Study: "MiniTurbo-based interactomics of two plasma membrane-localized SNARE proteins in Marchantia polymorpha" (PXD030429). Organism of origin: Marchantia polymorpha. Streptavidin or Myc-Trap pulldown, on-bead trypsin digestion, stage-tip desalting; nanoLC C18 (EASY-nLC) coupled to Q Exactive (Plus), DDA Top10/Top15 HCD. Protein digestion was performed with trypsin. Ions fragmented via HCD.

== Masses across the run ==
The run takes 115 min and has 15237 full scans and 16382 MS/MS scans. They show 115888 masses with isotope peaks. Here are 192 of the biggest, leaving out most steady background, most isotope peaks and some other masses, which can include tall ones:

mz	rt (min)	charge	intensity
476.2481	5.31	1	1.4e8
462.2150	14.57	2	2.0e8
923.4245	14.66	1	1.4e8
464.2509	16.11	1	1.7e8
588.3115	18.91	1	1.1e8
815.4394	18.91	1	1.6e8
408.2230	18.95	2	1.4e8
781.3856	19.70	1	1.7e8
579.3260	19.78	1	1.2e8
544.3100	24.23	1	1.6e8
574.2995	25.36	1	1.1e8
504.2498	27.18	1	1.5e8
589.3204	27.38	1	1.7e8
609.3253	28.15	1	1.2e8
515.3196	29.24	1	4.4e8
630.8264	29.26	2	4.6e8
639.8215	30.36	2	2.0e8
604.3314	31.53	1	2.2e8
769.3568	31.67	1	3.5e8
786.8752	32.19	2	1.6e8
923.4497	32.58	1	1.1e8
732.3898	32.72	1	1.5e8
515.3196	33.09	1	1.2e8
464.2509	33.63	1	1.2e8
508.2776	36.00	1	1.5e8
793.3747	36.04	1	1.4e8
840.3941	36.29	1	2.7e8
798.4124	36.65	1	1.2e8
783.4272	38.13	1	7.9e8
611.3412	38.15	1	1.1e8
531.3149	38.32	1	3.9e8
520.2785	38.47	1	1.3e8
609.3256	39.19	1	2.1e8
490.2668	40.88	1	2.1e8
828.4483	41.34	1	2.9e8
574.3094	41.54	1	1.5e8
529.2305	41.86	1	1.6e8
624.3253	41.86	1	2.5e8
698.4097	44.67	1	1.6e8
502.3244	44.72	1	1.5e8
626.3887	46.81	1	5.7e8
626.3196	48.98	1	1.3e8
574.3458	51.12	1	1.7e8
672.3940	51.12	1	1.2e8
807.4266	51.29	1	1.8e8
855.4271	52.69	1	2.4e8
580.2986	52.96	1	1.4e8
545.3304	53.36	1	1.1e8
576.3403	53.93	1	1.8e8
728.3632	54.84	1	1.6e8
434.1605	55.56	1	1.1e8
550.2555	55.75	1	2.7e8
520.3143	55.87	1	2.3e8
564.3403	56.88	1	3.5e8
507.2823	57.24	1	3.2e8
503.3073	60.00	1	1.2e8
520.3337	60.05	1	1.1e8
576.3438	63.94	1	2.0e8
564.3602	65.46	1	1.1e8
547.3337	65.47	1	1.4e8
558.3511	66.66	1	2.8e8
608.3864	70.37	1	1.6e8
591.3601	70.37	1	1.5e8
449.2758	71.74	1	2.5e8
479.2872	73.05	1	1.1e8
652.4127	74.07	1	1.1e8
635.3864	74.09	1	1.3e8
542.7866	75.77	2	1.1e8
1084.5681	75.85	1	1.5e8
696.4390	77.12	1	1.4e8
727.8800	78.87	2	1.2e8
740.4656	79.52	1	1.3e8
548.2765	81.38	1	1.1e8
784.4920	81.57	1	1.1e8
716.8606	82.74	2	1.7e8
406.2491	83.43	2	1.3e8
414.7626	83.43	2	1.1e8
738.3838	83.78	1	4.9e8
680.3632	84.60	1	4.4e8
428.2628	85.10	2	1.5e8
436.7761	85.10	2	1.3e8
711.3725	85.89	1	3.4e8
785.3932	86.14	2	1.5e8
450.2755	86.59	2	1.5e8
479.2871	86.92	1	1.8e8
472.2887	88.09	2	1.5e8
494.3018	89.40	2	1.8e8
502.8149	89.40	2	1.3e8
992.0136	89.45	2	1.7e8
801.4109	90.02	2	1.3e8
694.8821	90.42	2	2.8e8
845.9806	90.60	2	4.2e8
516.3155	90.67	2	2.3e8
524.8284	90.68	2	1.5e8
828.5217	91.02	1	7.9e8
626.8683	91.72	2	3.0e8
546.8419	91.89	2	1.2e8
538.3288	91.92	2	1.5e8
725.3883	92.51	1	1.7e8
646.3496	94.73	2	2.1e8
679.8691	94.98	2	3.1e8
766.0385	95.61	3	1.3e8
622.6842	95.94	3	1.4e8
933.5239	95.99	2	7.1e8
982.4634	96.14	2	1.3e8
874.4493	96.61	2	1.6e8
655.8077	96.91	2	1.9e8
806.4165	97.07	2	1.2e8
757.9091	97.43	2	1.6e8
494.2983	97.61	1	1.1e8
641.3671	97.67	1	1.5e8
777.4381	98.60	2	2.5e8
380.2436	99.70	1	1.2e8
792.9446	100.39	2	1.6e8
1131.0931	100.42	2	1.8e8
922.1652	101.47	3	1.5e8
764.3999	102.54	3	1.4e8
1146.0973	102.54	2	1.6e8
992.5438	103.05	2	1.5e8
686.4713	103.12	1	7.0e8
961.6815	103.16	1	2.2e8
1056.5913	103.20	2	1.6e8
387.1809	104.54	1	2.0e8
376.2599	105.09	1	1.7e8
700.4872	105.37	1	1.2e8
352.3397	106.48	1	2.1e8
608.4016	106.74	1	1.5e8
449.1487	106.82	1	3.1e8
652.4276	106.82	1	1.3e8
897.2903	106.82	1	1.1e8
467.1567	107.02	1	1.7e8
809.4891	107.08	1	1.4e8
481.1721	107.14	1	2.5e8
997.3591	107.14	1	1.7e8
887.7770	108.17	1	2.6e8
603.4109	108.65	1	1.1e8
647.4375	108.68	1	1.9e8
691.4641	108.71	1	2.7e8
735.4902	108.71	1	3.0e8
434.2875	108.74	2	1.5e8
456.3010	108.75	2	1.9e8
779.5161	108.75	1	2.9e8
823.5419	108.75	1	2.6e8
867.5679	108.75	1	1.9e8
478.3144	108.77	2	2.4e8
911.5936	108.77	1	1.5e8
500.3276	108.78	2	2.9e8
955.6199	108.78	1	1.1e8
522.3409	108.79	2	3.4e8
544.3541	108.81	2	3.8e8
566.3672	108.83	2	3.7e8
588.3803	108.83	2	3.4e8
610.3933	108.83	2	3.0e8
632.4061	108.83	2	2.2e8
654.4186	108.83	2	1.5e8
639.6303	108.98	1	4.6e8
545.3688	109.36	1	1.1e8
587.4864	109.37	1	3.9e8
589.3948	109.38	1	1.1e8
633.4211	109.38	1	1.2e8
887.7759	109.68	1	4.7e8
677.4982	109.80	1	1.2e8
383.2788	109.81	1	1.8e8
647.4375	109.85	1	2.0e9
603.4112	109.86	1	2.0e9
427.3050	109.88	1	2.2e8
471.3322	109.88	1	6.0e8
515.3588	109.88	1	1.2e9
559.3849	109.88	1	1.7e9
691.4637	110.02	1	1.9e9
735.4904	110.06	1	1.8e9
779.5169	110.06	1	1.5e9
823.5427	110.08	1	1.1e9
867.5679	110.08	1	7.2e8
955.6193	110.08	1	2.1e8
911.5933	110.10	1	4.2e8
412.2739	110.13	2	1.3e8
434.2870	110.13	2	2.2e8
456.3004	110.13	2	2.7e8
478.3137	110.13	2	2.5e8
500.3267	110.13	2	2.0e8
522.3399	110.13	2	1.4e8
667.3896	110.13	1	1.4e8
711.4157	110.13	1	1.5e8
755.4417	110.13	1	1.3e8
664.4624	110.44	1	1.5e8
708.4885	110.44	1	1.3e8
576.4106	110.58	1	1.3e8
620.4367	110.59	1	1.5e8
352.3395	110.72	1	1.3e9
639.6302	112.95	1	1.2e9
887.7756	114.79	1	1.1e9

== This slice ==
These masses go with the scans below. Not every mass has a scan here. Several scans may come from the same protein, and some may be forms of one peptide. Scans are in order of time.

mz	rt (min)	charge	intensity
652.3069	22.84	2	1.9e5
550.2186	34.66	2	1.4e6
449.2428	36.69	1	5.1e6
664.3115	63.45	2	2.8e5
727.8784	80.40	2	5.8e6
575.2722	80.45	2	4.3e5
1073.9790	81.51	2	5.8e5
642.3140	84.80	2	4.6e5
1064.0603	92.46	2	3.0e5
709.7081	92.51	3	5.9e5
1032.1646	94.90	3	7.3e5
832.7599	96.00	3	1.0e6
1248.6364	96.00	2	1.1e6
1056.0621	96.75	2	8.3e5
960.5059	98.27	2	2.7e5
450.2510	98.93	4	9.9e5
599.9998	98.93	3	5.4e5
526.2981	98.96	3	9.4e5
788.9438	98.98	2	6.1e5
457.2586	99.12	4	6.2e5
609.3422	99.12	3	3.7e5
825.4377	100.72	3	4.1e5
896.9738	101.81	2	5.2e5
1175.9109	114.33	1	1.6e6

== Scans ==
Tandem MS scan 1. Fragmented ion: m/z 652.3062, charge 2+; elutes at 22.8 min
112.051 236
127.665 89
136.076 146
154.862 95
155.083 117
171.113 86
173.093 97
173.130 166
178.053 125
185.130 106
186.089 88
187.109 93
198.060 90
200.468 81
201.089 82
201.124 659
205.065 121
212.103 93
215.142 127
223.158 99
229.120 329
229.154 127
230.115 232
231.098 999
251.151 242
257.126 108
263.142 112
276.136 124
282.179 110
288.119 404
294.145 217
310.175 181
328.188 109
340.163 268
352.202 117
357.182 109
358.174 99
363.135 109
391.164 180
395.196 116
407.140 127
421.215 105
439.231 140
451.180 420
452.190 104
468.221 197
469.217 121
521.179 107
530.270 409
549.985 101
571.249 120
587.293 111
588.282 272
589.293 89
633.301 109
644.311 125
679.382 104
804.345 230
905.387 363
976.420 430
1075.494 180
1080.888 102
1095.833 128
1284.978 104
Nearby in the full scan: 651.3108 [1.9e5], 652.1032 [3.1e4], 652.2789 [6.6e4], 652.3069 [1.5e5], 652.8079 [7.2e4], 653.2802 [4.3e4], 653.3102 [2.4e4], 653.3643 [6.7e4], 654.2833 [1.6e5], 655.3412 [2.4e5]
Best match: EVVATC(cam)NPSGNR - 0.99
Fragment ions: a2 = 201.124, b2 = 229.120, b3-H2O = 310.175, b3 = 328.188, y5 = 530.270, y6 = 644.311, y7 = 804.345, y8 = 905.387, y9 = 976.420, y10 = 1075.494

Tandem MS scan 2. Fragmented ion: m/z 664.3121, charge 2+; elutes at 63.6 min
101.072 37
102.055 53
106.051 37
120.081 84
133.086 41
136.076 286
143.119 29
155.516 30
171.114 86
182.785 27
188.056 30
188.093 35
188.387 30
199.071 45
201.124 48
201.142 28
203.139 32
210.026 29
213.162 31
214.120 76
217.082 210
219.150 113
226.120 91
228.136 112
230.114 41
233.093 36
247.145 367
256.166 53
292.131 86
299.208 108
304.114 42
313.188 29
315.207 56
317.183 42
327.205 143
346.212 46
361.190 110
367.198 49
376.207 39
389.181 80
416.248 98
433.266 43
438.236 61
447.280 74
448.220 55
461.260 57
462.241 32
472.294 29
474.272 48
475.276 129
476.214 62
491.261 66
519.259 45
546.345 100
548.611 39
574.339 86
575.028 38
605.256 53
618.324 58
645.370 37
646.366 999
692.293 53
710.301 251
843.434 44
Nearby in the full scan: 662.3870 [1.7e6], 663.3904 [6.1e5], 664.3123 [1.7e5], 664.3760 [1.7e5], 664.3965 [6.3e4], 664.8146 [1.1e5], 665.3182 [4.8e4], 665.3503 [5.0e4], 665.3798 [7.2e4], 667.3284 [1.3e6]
Best match: VAYQGVPGAYSES - 0.99
Fragment ions: immonium Q = 101.072, immonium E = 102.055, y1 = 106.051, immonium Y = 136.076, a2 = 143.119, b2 = 171.114, y2-H2O = 217.082, int. PGA = 226.120, int. GAY = 292.131, y3-H2O = 304.114, int. PGAY = 389.181, int. YQGV = 448.220, b4 = 462.241, int. PGAYS = 476.214, a5 = 491.261, b5 = 519.259, int. PGAYSE = 605.256, b6 = 618.324, y7-H2O = 692.293, y7 = 710.301, b9 = 843.434

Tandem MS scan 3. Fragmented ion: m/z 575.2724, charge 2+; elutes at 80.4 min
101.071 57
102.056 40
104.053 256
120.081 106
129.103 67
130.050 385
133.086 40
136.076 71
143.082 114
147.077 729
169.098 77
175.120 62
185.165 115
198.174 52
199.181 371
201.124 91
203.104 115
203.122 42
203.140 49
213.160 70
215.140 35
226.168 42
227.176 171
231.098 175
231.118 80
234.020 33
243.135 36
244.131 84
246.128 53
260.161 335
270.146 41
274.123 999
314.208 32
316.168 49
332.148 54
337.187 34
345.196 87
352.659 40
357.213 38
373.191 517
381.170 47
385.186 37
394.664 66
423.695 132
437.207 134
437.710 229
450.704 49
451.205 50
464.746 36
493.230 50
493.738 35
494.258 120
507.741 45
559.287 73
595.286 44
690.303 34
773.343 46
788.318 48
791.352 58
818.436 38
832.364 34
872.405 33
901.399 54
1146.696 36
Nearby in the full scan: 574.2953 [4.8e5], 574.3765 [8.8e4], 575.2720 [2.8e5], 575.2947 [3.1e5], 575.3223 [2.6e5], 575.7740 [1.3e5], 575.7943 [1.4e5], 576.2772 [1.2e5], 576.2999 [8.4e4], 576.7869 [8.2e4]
Best match: no reliable match

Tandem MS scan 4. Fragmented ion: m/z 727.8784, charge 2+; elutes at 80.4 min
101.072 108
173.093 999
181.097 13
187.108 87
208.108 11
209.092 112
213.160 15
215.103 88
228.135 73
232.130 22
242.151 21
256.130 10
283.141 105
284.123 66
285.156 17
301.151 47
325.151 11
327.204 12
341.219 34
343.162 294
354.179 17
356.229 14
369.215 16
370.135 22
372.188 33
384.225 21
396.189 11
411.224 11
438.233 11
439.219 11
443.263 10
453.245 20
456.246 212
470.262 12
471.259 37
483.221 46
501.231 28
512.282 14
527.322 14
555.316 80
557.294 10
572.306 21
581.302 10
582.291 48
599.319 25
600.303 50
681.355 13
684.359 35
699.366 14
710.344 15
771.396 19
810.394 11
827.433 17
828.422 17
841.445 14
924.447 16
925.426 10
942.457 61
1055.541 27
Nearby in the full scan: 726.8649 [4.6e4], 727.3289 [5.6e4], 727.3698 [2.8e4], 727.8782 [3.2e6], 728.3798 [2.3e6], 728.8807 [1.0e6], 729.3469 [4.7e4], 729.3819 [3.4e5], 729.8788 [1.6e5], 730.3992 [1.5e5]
Best match: QLSAAEKNYTTTK - 0.40 / none of these - 0.60
Fragment ions: a1 = 101.072, b2 = 242.151, a5 = 443.263, b5-H2O = 453.245, b5 = 471.259, a6 = 572.306, b6-H2O = 582.291, b6 = 600.303, y6-NH3 = 710.344, y9 = 1055.541

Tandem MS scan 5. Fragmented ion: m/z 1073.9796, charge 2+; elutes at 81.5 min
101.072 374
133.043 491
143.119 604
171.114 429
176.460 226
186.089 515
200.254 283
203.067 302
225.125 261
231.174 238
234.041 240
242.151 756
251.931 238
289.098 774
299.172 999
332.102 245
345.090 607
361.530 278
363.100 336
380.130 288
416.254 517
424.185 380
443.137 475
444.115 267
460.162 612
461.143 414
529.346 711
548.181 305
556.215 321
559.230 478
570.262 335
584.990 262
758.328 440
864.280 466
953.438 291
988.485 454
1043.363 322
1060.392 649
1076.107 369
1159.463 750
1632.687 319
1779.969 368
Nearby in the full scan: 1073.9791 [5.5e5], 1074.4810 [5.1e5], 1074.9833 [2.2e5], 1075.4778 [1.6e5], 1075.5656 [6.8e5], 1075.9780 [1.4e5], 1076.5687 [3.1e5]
Best match: DSC(cam)QGDSGGPVVC(cam)NGQLQGIV - 0.90
Fragment ions: immonium Q = 101.072, immonium C(cam) = 133.043, b2 = 203.067, y2 = 231.174, int. GQL = 299.172, int. C(cam)NG = 332.102, b3-H2O = 345.090, b3 = 363.100, y4 = 416.254, int. C(cam)NGQ = 460.162, y5 = 529.346, b5 = 548.181, b9 = 864.280, y9 = 988.485, b11-NH3 = 1043.363, b11 = 1060.392, b12 = 1159.463

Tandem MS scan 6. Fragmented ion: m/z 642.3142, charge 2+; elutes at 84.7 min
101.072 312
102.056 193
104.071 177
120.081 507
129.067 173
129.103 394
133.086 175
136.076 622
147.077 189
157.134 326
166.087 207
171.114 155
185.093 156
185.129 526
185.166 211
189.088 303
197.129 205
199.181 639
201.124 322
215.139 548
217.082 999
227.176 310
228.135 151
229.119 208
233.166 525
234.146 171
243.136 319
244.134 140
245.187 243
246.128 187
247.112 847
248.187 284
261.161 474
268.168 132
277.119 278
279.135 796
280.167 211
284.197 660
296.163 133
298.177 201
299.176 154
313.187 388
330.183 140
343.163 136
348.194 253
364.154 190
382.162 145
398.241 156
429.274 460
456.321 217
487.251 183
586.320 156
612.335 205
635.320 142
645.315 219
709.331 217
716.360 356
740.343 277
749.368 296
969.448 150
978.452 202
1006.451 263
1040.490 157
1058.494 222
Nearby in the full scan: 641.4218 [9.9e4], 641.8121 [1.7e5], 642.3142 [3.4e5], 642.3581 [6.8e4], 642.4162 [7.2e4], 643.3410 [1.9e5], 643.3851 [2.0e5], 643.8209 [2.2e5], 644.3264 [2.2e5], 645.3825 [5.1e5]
Best match: ELAGYGELTDSK at M+1 - 0.70 / none of these - 0.30
Fragment ions: a1 = 102.056, y1-H2O = 129.103, immonium Y = 136.076, a2 = 215.139, y2 = 234.146, b2 = 243.136, b3-H2O = 296.163, y7 = 749.368, y9 = 969.448, y10 = 1040.490

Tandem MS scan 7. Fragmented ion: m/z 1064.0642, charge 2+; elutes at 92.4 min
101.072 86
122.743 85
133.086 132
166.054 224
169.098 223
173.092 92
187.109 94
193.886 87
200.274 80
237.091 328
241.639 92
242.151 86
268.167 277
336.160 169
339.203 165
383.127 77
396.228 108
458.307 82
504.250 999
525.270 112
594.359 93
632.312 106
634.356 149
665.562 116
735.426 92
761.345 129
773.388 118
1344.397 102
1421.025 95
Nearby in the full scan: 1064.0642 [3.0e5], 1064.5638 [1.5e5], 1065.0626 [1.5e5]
Best match: LQAQSALQSAAVVVEGAPAVAM(ox) - 0.90
Fragment ions: immonium Q = 101.072, y1 = 166.054, int. AP = 169.098, y2-CH4SO = 173.092, y2 = 237.091, b2 = 242.151, int. PAV = 268.167, y3 = 336.160, int. APAV = 339.203, y5 = 504.250, y7 = 632.312, y8 = 761.345

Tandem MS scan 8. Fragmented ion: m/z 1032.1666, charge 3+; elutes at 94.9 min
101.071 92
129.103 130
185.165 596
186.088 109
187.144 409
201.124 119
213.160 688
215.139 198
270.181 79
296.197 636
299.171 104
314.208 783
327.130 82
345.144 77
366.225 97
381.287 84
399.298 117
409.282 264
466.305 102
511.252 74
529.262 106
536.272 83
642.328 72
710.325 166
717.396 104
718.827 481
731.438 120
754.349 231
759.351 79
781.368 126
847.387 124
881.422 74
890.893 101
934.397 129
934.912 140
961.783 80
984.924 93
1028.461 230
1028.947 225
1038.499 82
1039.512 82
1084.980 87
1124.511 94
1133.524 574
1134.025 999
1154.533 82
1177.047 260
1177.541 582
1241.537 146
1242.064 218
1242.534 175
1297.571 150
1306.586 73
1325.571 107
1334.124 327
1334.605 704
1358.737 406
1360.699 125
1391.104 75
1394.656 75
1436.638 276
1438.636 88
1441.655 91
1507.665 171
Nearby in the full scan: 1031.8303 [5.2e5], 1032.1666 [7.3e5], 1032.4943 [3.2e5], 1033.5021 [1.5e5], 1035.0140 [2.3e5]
Best match: LVTIGQESPLSTSSADAPGEDEKASSGGSTSK at M+1 - 0.95
Fragment ions: immonium Q = 101.071, y1-H2O = 129.103, a2 = 185.165, int. GQ = 186.088, int. TI-CO = 187.144, int. VT = 201.124, b2 = 213.160, int. TI = 215.139, b3-H2O = 296.197, int. IGQ = 299.171, b3 = 314.208, b4-H2O = 409.282, b5-H2O = 466.305, y11-NH3^2+ = 511.252, y6 = 536.272, y8 = 710.325, y15^2+ = 718.827, y16^2+ = 754.349, y9 = 781.368, y18^2+ = 847.387, y19^2+ = 890.893, y20^2+ = 934.397, y21^2+ = 984.924, y22^2+ = 1028.461, y11 = 1038.499, y11 isotope = 1039.512, y23^2+ = 1084.980, y24-H2O^2+ = 1124.511, y24^2+ = 1133.524, y24^2+ isotope = 1134.025, y25^2+ = 1177.047, y25^2+ isotope = 1177.541, y26^2+ = 1241.537, y28-NH3^2+ = 1325.571, y15 = 1436.638, y16 = 1507.665

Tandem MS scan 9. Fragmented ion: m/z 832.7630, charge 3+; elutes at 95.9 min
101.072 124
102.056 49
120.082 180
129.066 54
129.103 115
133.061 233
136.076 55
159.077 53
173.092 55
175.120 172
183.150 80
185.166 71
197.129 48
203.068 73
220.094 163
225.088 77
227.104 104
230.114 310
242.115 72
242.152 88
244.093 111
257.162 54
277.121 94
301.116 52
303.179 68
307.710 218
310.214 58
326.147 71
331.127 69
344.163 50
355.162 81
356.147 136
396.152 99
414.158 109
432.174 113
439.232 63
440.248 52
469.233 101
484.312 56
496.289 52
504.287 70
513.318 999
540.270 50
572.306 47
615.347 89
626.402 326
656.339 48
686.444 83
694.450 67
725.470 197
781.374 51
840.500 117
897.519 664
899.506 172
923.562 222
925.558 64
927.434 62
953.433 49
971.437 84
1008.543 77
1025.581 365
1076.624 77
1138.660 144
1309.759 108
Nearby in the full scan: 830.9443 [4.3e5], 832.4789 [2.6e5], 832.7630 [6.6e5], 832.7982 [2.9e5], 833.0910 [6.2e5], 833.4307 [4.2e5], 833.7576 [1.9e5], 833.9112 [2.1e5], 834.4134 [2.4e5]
Best match: AGDSTPEELASATQLQGDVLPIQR - 0.90
Fragment ions: a2 = 101.072, immonium E = 102.056, b2 = 129.066, int. AS = 159.077, int. AT = 173.092, y1 = 175.120, int. DS = 203.068, int. PE = 227.104, int. TQ = 230.114, int. QL = 242.152, b3 = 244.093, y4^2+ = 257.162, int. QGD = 301.116, y2 = 303.179, int. VLP = 310.214, b4 = 331.127, int. PEE = 356.147, b5 = 432.174, int. PEEL = 469.233, y4-NH3 = 496.289, y9-H2O^2+ = 504.287, y4 = 513.318, int. PEELA = 540.270, y5 = 626.402, y6 = 725.470, y7 = 840.500, y8 = 897.519, b10-H2O = 953.433, b10 = 971.437, y9-NH3 = 1008.543, y9 = 1025.581, y10 = 1138.660

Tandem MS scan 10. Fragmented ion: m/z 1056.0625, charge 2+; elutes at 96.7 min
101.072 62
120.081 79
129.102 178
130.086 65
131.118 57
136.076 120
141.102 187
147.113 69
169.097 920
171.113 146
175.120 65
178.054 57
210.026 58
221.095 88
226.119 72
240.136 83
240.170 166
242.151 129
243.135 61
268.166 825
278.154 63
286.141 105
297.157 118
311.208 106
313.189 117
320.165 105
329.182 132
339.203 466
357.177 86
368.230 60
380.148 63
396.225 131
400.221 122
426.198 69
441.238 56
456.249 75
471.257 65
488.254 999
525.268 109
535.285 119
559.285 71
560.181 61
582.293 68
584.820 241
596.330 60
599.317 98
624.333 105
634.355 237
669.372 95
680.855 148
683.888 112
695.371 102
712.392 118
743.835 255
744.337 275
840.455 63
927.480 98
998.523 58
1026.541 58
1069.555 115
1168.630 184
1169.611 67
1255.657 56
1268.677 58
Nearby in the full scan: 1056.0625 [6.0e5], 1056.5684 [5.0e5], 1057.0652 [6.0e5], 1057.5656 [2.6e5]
Compared with scan 7, the neutral mass is about 16.00 Da lighter. The peaks in common include scan 7's b2. Shifted by that mass: that scan's y2 to 221.095, y3 to 320.165, y5 to 488.254.
Best match: LQAQSALQSAAVVVEGAPAVAM - 0.99
Fragment ions: immonium Q = 101.072, y2 = 221.095, int. GAP = 226.119, int. APA = 240.136, b2 = 242.151, int. PAV = 268.166, int. VEG = 286.141, int. GAPA = 297.157, b3 = 313.189, y3 = 320.165, int. LQS = 329.182, int. APAV = 339.203, int. VEGA = 357.177, int. QSAL = 400.221, b4 = 441.238, y5 = 488.254, y6 = 559.285, b6-NH3 = 582.293, b6 = 599.317, b7-NH3 = 695.371, b7 = 712.392, b8 = 840.455, b9 = 927.480, b10 = 998.523, b11 = 1069.555, b12 = 1168.630

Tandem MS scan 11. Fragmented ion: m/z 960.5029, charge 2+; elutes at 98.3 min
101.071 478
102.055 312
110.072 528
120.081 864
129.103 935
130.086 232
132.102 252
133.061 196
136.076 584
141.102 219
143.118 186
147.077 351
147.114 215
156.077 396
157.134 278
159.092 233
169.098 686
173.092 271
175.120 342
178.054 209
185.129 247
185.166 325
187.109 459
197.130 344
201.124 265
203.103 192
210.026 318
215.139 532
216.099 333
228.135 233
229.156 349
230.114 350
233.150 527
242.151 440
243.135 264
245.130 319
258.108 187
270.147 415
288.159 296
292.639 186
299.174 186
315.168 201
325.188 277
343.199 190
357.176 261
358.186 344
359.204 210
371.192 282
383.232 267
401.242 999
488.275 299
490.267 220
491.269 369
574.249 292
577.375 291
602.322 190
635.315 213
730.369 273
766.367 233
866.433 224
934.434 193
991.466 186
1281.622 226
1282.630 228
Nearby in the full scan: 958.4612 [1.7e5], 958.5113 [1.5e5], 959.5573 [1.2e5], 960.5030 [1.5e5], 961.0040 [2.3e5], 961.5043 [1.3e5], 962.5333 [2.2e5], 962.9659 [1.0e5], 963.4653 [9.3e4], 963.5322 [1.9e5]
Best match: not identified

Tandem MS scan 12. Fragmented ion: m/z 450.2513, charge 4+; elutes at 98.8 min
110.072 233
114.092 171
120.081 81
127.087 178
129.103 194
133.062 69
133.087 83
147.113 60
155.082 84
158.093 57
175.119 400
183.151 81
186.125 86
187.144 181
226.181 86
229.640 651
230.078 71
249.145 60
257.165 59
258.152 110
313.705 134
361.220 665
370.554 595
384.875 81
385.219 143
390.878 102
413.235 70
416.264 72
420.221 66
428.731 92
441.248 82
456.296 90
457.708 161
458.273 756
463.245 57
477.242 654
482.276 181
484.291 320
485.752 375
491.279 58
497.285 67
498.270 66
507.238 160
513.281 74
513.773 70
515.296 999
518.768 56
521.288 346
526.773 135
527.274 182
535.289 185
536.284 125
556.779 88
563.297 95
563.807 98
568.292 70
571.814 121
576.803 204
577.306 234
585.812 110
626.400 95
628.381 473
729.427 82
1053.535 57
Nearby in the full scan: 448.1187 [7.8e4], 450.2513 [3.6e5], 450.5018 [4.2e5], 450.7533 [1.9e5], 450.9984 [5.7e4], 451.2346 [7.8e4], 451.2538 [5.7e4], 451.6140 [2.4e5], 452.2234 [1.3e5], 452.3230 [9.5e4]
Best match: VREVKEDNVTLGPSVR - 0.99
Fragment ions: int. GP-CO = 127.087, int. GP = 155.082, y1-NH3 = 158.093, y1 = 175.119, y4^2+ = 229.640, int. DN = 230.078, y5-H2O^2+ = 249.145, y2-NH3 = 257.165, y5^2+ = 258.152, y3 = 361.220, b3 = 385.219, b10^3+ = 390.878, b7-NH3^2+ = 420.221, b7^2+ = 428.731, y4-NH3 = 441.248, a4 = 456.296, y4 = 458.273, b8-NH3^2+ = 477.242, b4 = 484.291, b8^2+ = 485.752, y5-H2O = 497.285, y5-NH3 = 498.270, y5 = 515.296, b9-NH3^2+ = 526.773, b9^2+ = 535.289, b10-H2O^2+ = 576.803, b10-H2O^2+ isotope = 577.306, b10^2+ = 585.812, y6 = 628.381, y7 = 729.427

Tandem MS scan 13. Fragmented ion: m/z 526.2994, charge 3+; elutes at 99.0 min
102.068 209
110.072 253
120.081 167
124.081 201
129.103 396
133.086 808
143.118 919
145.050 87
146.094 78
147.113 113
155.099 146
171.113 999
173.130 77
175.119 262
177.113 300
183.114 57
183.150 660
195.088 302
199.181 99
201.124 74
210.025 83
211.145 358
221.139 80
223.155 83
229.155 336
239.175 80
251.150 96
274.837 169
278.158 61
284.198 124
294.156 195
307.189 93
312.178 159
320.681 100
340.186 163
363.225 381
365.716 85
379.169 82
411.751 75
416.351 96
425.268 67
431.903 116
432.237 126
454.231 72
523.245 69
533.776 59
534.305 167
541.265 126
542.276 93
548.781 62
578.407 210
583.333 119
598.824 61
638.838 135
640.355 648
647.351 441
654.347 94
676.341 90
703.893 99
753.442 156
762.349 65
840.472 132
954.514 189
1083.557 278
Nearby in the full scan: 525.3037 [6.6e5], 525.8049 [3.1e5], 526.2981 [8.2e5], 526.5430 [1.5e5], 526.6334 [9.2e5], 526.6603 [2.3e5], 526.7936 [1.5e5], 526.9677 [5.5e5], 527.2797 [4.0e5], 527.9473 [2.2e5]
Best match: AVLPIENSLGGTIHR - 0.99
Fragment ions: immonium H = 110.072, a2 = 143.118, b2 = 171.113, int. SL-CO = 173.130, y1 = 175.119, int. SL-H2O = 183.114, int. LP-CO = 183.150, int. SL = 201.124, int. LP = 211.145, int. IH-CO = 223.155, int. IH = 251.150, b3 = 284.198, y2 = 312.178, y6^2+ = 320.681, int. PIE = 340.186, y12^3+ = 431.903, y12^3+ isotope = 432.237, int. PIEN = 454.231, int. PIENS = 541.265, y10^2+ = 542.276, y5 = 583.333, y11^2+ = 598.824, y12-NH3^2+ = 638.838, y6 = 640.355, y12^2+ = 647.351, int. PIENSL = 654.347, y13^2+ = 703.893, y7 = 753.442, y8 = 840.472, y9 = 954.514, y10 = 1083.557

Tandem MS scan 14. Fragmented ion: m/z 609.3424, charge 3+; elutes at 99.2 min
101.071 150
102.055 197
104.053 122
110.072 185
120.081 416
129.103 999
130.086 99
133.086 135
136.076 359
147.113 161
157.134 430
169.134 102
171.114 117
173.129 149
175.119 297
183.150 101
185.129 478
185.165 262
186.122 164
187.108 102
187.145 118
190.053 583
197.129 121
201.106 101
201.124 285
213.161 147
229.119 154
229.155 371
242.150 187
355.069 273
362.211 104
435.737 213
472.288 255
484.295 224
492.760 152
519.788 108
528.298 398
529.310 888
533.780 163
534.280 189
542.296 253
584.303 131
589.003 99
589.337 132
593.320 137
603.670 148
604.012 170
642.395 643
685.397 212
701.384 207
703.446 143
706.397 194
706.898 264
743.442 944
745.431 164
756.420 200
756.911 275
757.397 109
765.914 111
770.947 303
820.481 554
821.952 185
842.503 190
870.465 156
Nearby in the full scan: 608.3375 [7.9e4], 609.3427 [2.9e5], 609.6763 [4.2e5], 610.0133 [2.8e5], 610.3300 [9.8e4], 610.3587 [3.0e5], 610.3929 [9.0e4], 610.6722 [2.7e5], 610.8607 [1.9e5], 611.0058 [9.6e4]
Best match: VREVKEENVTLGPTVR - 0.99
Fragment ions: immonium E = 102.055, b2-NH3^2+ = 120.081, y1 = 175.119, b6-H2O^2+ = 362.211, b7^2+ = 435.737, y4 = 472.288, b8^2+ = 492.760, y5 = 529.310, b9-NH3^2+ = 533.780, b9-NH3^2+ isotope = 534.280, b9^2+ = 542.296, b10-NH3^2+ = 584.303, parent-NH3^3+ = 603.670, y6 = 642.395, y7 = 743.442, y8 = 842.503, b7 = 870.465

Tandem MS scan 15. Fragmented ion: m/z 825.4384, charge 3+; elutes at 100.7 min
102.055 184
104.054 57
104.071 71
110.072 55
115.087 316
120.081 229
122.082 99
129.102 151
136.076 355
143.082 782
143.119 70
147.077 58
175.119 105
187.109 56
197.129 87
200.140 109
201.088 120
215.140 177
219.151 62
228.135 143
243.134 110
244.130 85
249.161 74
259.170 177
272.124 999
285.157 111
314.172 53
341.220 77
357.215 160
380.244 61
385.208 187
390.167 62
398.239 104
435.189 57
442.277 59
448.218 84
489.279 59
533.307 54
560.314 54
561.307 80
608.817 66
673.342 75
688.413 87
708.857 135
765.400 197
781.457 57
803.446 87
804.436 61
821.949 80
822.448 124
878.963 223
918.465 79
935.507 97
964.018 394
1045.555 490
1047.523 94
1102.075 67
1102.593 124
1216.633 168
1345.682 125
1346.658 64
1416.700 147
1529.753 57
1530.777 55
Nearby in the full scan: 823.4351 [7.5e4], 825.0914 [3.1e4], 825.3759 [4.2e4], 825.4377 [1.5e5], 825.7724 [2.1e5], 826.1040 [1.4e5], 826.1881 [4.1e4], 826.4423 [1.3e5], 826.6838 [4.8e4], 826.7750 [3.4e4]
Best match: AAEIYGLNILAEGIQDDKANVTR - 0.99
Fragment ions: immonium E = 102.055, a2 = 115.087, immonium Y = 136.076, b2 = 143.082, y1 = 175.119, int. KA = 200.140, int. AE = 201.088, int. EI-CO = 215.140, int. LN = 228.135, int. EI = 243.134, a3 = 244.130, b3 = 272.124, int. GLN = 285.157, int. AEI = 314.172, int. LNI = 341.220, a4 = 357.215, b4 = 385.208, int. GLNI = 398.239, int. YGLN = 448.218, y4 = 489.279, y5 = 560.314, y11^2+ = 608.817, y12^2+ = 673.342, y6 = 688.413, y13^2+ = 708.857, y14^2+ = 765.400, y7 = 803.446, y15^2+ = 821.949, y15^2+ isotope = 822.448, y16^2+ = 878.963, y8 = 918.465, y17^2+ = 935.507, y18^2+ = 964.018, y19^2+ = 1045.555, y11 = 1216.633, y12 = 1345.682, y13 = 1416.700

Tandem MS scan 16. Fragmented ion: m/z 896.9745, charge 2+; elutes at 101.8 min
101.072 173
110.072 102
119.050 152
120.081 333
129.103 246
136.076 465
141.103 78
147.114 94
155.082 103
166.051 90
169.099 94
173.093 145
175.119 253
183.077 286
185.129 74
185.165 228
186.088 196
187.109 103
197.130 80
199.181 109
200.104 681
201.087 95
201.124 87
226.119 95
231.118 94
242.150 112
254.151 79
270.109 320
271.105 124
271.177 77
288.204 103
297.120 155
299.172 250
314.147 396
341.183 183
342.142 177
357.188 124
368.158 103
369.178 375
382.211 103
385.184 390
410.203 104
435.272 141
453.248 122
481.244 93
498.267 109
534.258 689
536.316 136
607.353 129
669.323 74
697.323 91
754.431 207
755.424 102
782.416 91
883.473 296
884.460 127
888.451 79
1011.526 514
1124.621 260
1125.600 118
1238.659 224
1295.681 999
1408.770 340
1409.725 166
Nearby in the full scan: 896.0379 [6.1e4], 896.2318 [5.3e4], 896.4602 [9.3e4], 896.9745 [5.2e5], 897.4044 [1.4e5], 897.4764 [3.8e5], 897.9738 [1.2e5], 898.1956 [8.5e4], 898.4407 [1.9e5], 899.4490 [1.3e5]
Best match: AQNALGNLQEFATFLR - 0.99
Fragment ions: immonium Q = 101.072, immonium F = 120.081, int. AT-H2O = 155.082, int. AT = 173.093, y1 = 175.119, b2-NH3 = 183.077, int. AL = 185.129, int. NA = 186.088, b2 = 200.104, int. LQ = 242.150, y2-NH3 = 271.177, y2 = 288.204, b3-NH3 = 297.120, int. NAL = 299.172, b3 = 314.147, a4 = 357.188, b4-NH3 = 368.158, b4 = 385.184, y3 = 435.272, b5-NH3 = 481.244, b5 = 498.267, y4 = 536.316, y5 = 607.353, b7 = 669.323, y6 = 754.431, b8 = 782.416, y7 = 883.473, parent-NH3^2+ = 888.451, y8 = 1011.526, y9 = 1124.621, y10 = 1238.659, y11 = 1295.681, y12 = 1408.770

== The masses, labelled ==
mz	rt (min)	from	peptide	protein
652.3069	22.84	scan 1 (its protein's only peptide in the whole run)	EVVATC(cam)NPSGNR	Uncharacterized protein (A0A176VIW0) (rests on one peptide)
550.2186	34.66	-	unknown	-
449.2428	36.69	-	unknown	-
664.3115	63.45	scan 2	VAYQGVPGAYSES	Arogenate dehydratase (A0A176VH86)
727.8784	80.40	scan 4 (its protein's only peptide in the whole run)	QLSAAEKNYTTTK (only a guess)	Reverse transcriptase/retrotransposon-derived protein RNase H-like domain-containing protein (A0A176WJQ0), if the peptide is right (rests on one peptide)
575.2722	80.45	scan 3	unknown	-
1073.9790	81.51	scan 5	DSC(cam)QGDSGGPVVC(cam)NGQLQGIV	Trypsin (P00761) of Sus scrofa, a contaminant
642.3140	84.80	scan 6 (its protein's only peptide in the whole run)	ELAGYGELTDSK at M+1 (uncertain)	Dynamin-type G domain-containing protein (A0A176VW38), if the peptide is right (rests on one peptide)
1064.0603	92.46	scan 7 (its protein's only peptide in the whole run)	LQAQSALQSAAVVVEGAPAVAM(ox)	Mitochondrial carnitine/acylcarnitine carrier-like protein (A0AAF6C0K1) (rests on one peptide)
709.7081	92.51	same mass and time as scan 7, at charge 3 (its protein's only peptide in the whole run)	LQAQSALQSAAVVVEGAPAVAM(ox)	Mitochondrial carnitine/acylcarnitine carrier-like protein (A0AAF6C0K1) (rests on one peptide)
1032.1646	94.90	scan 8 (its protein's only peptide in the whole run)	LVTIGQESPLSTSSADAPGEDEKASSGGSTSK at M+1	START domain-containing protein (A0A176WA50) (rests on one peptide)
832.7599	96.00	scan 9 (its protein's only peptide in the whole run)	AGDSTPEELASATQLQGDVLPIQR	60S ribosomal protein L13 (A0A2R6WVD2) (rests on one peptide)
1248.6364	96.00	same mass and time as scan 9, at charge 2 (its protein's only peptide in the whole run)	AGDSTPEELASATQLQGDVLPIQR	60S ribosomal protein L13 (A0A2R6WVD2) (rests on one peptide)
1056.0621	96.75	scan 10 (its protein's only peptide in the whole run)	LQAQSALQSAAVVVEGAPAVAM	Mitochondrial carnitine/acylcarnitine carrier-like protein (A0AAF6C0K1) (rests on one peptide)
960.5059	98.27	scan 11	unknown	-
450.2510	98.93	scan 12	VREVKEDNVTLGPSVR	40S ribosomal protein S14 (A0A176W5Q9)
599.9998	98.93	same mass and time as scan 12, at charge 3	VREVKEDNVTLGPSVR	40S ribosomal protein S14 (A0A176W5Q9)
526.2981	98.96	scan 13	AVLPIENSLGGTIHR	Arogenate dehydratase (A0A176VH86)
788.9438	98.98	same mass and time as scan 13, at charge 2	AVLPIENSLGGTIHR	Arogenate dehydratase (A0A176VH86)
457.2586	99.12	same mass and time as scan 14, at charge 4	VREVKEENVTLGPTVR	a variant or close relative of 40S ribosomal protein S14 (A0A176W5Q9)
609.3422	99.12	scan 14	VREVKEENVTLGPTVR	a variant or close relative of 40S ribosomal protein S14 (A0A176W5Q9)
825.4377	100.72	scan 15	AAEIYGLNILAEGIQDDKANVTR	Arogenate dehydratase (A0A176VH86)
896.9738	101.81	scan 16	AQNALGNLQEFATFLR	Arogenate dehydratase (A0A176VH86)
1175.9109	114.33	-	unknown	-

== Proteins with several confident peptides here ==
- Scans 2, 13, 15 and 16: 4 peptides of Arogenate dehydratase (AXG93_4010s1270, A0A176VH86). These scans cover residues 140-152, 184-198, 286-308 and 399-414 of its 468 residues.
- Scans 12 and 14: 2 peptides of 40S ribosomal protein S14 (AXG93_2167s1260, A0A176W5Q9) or of its close relatives.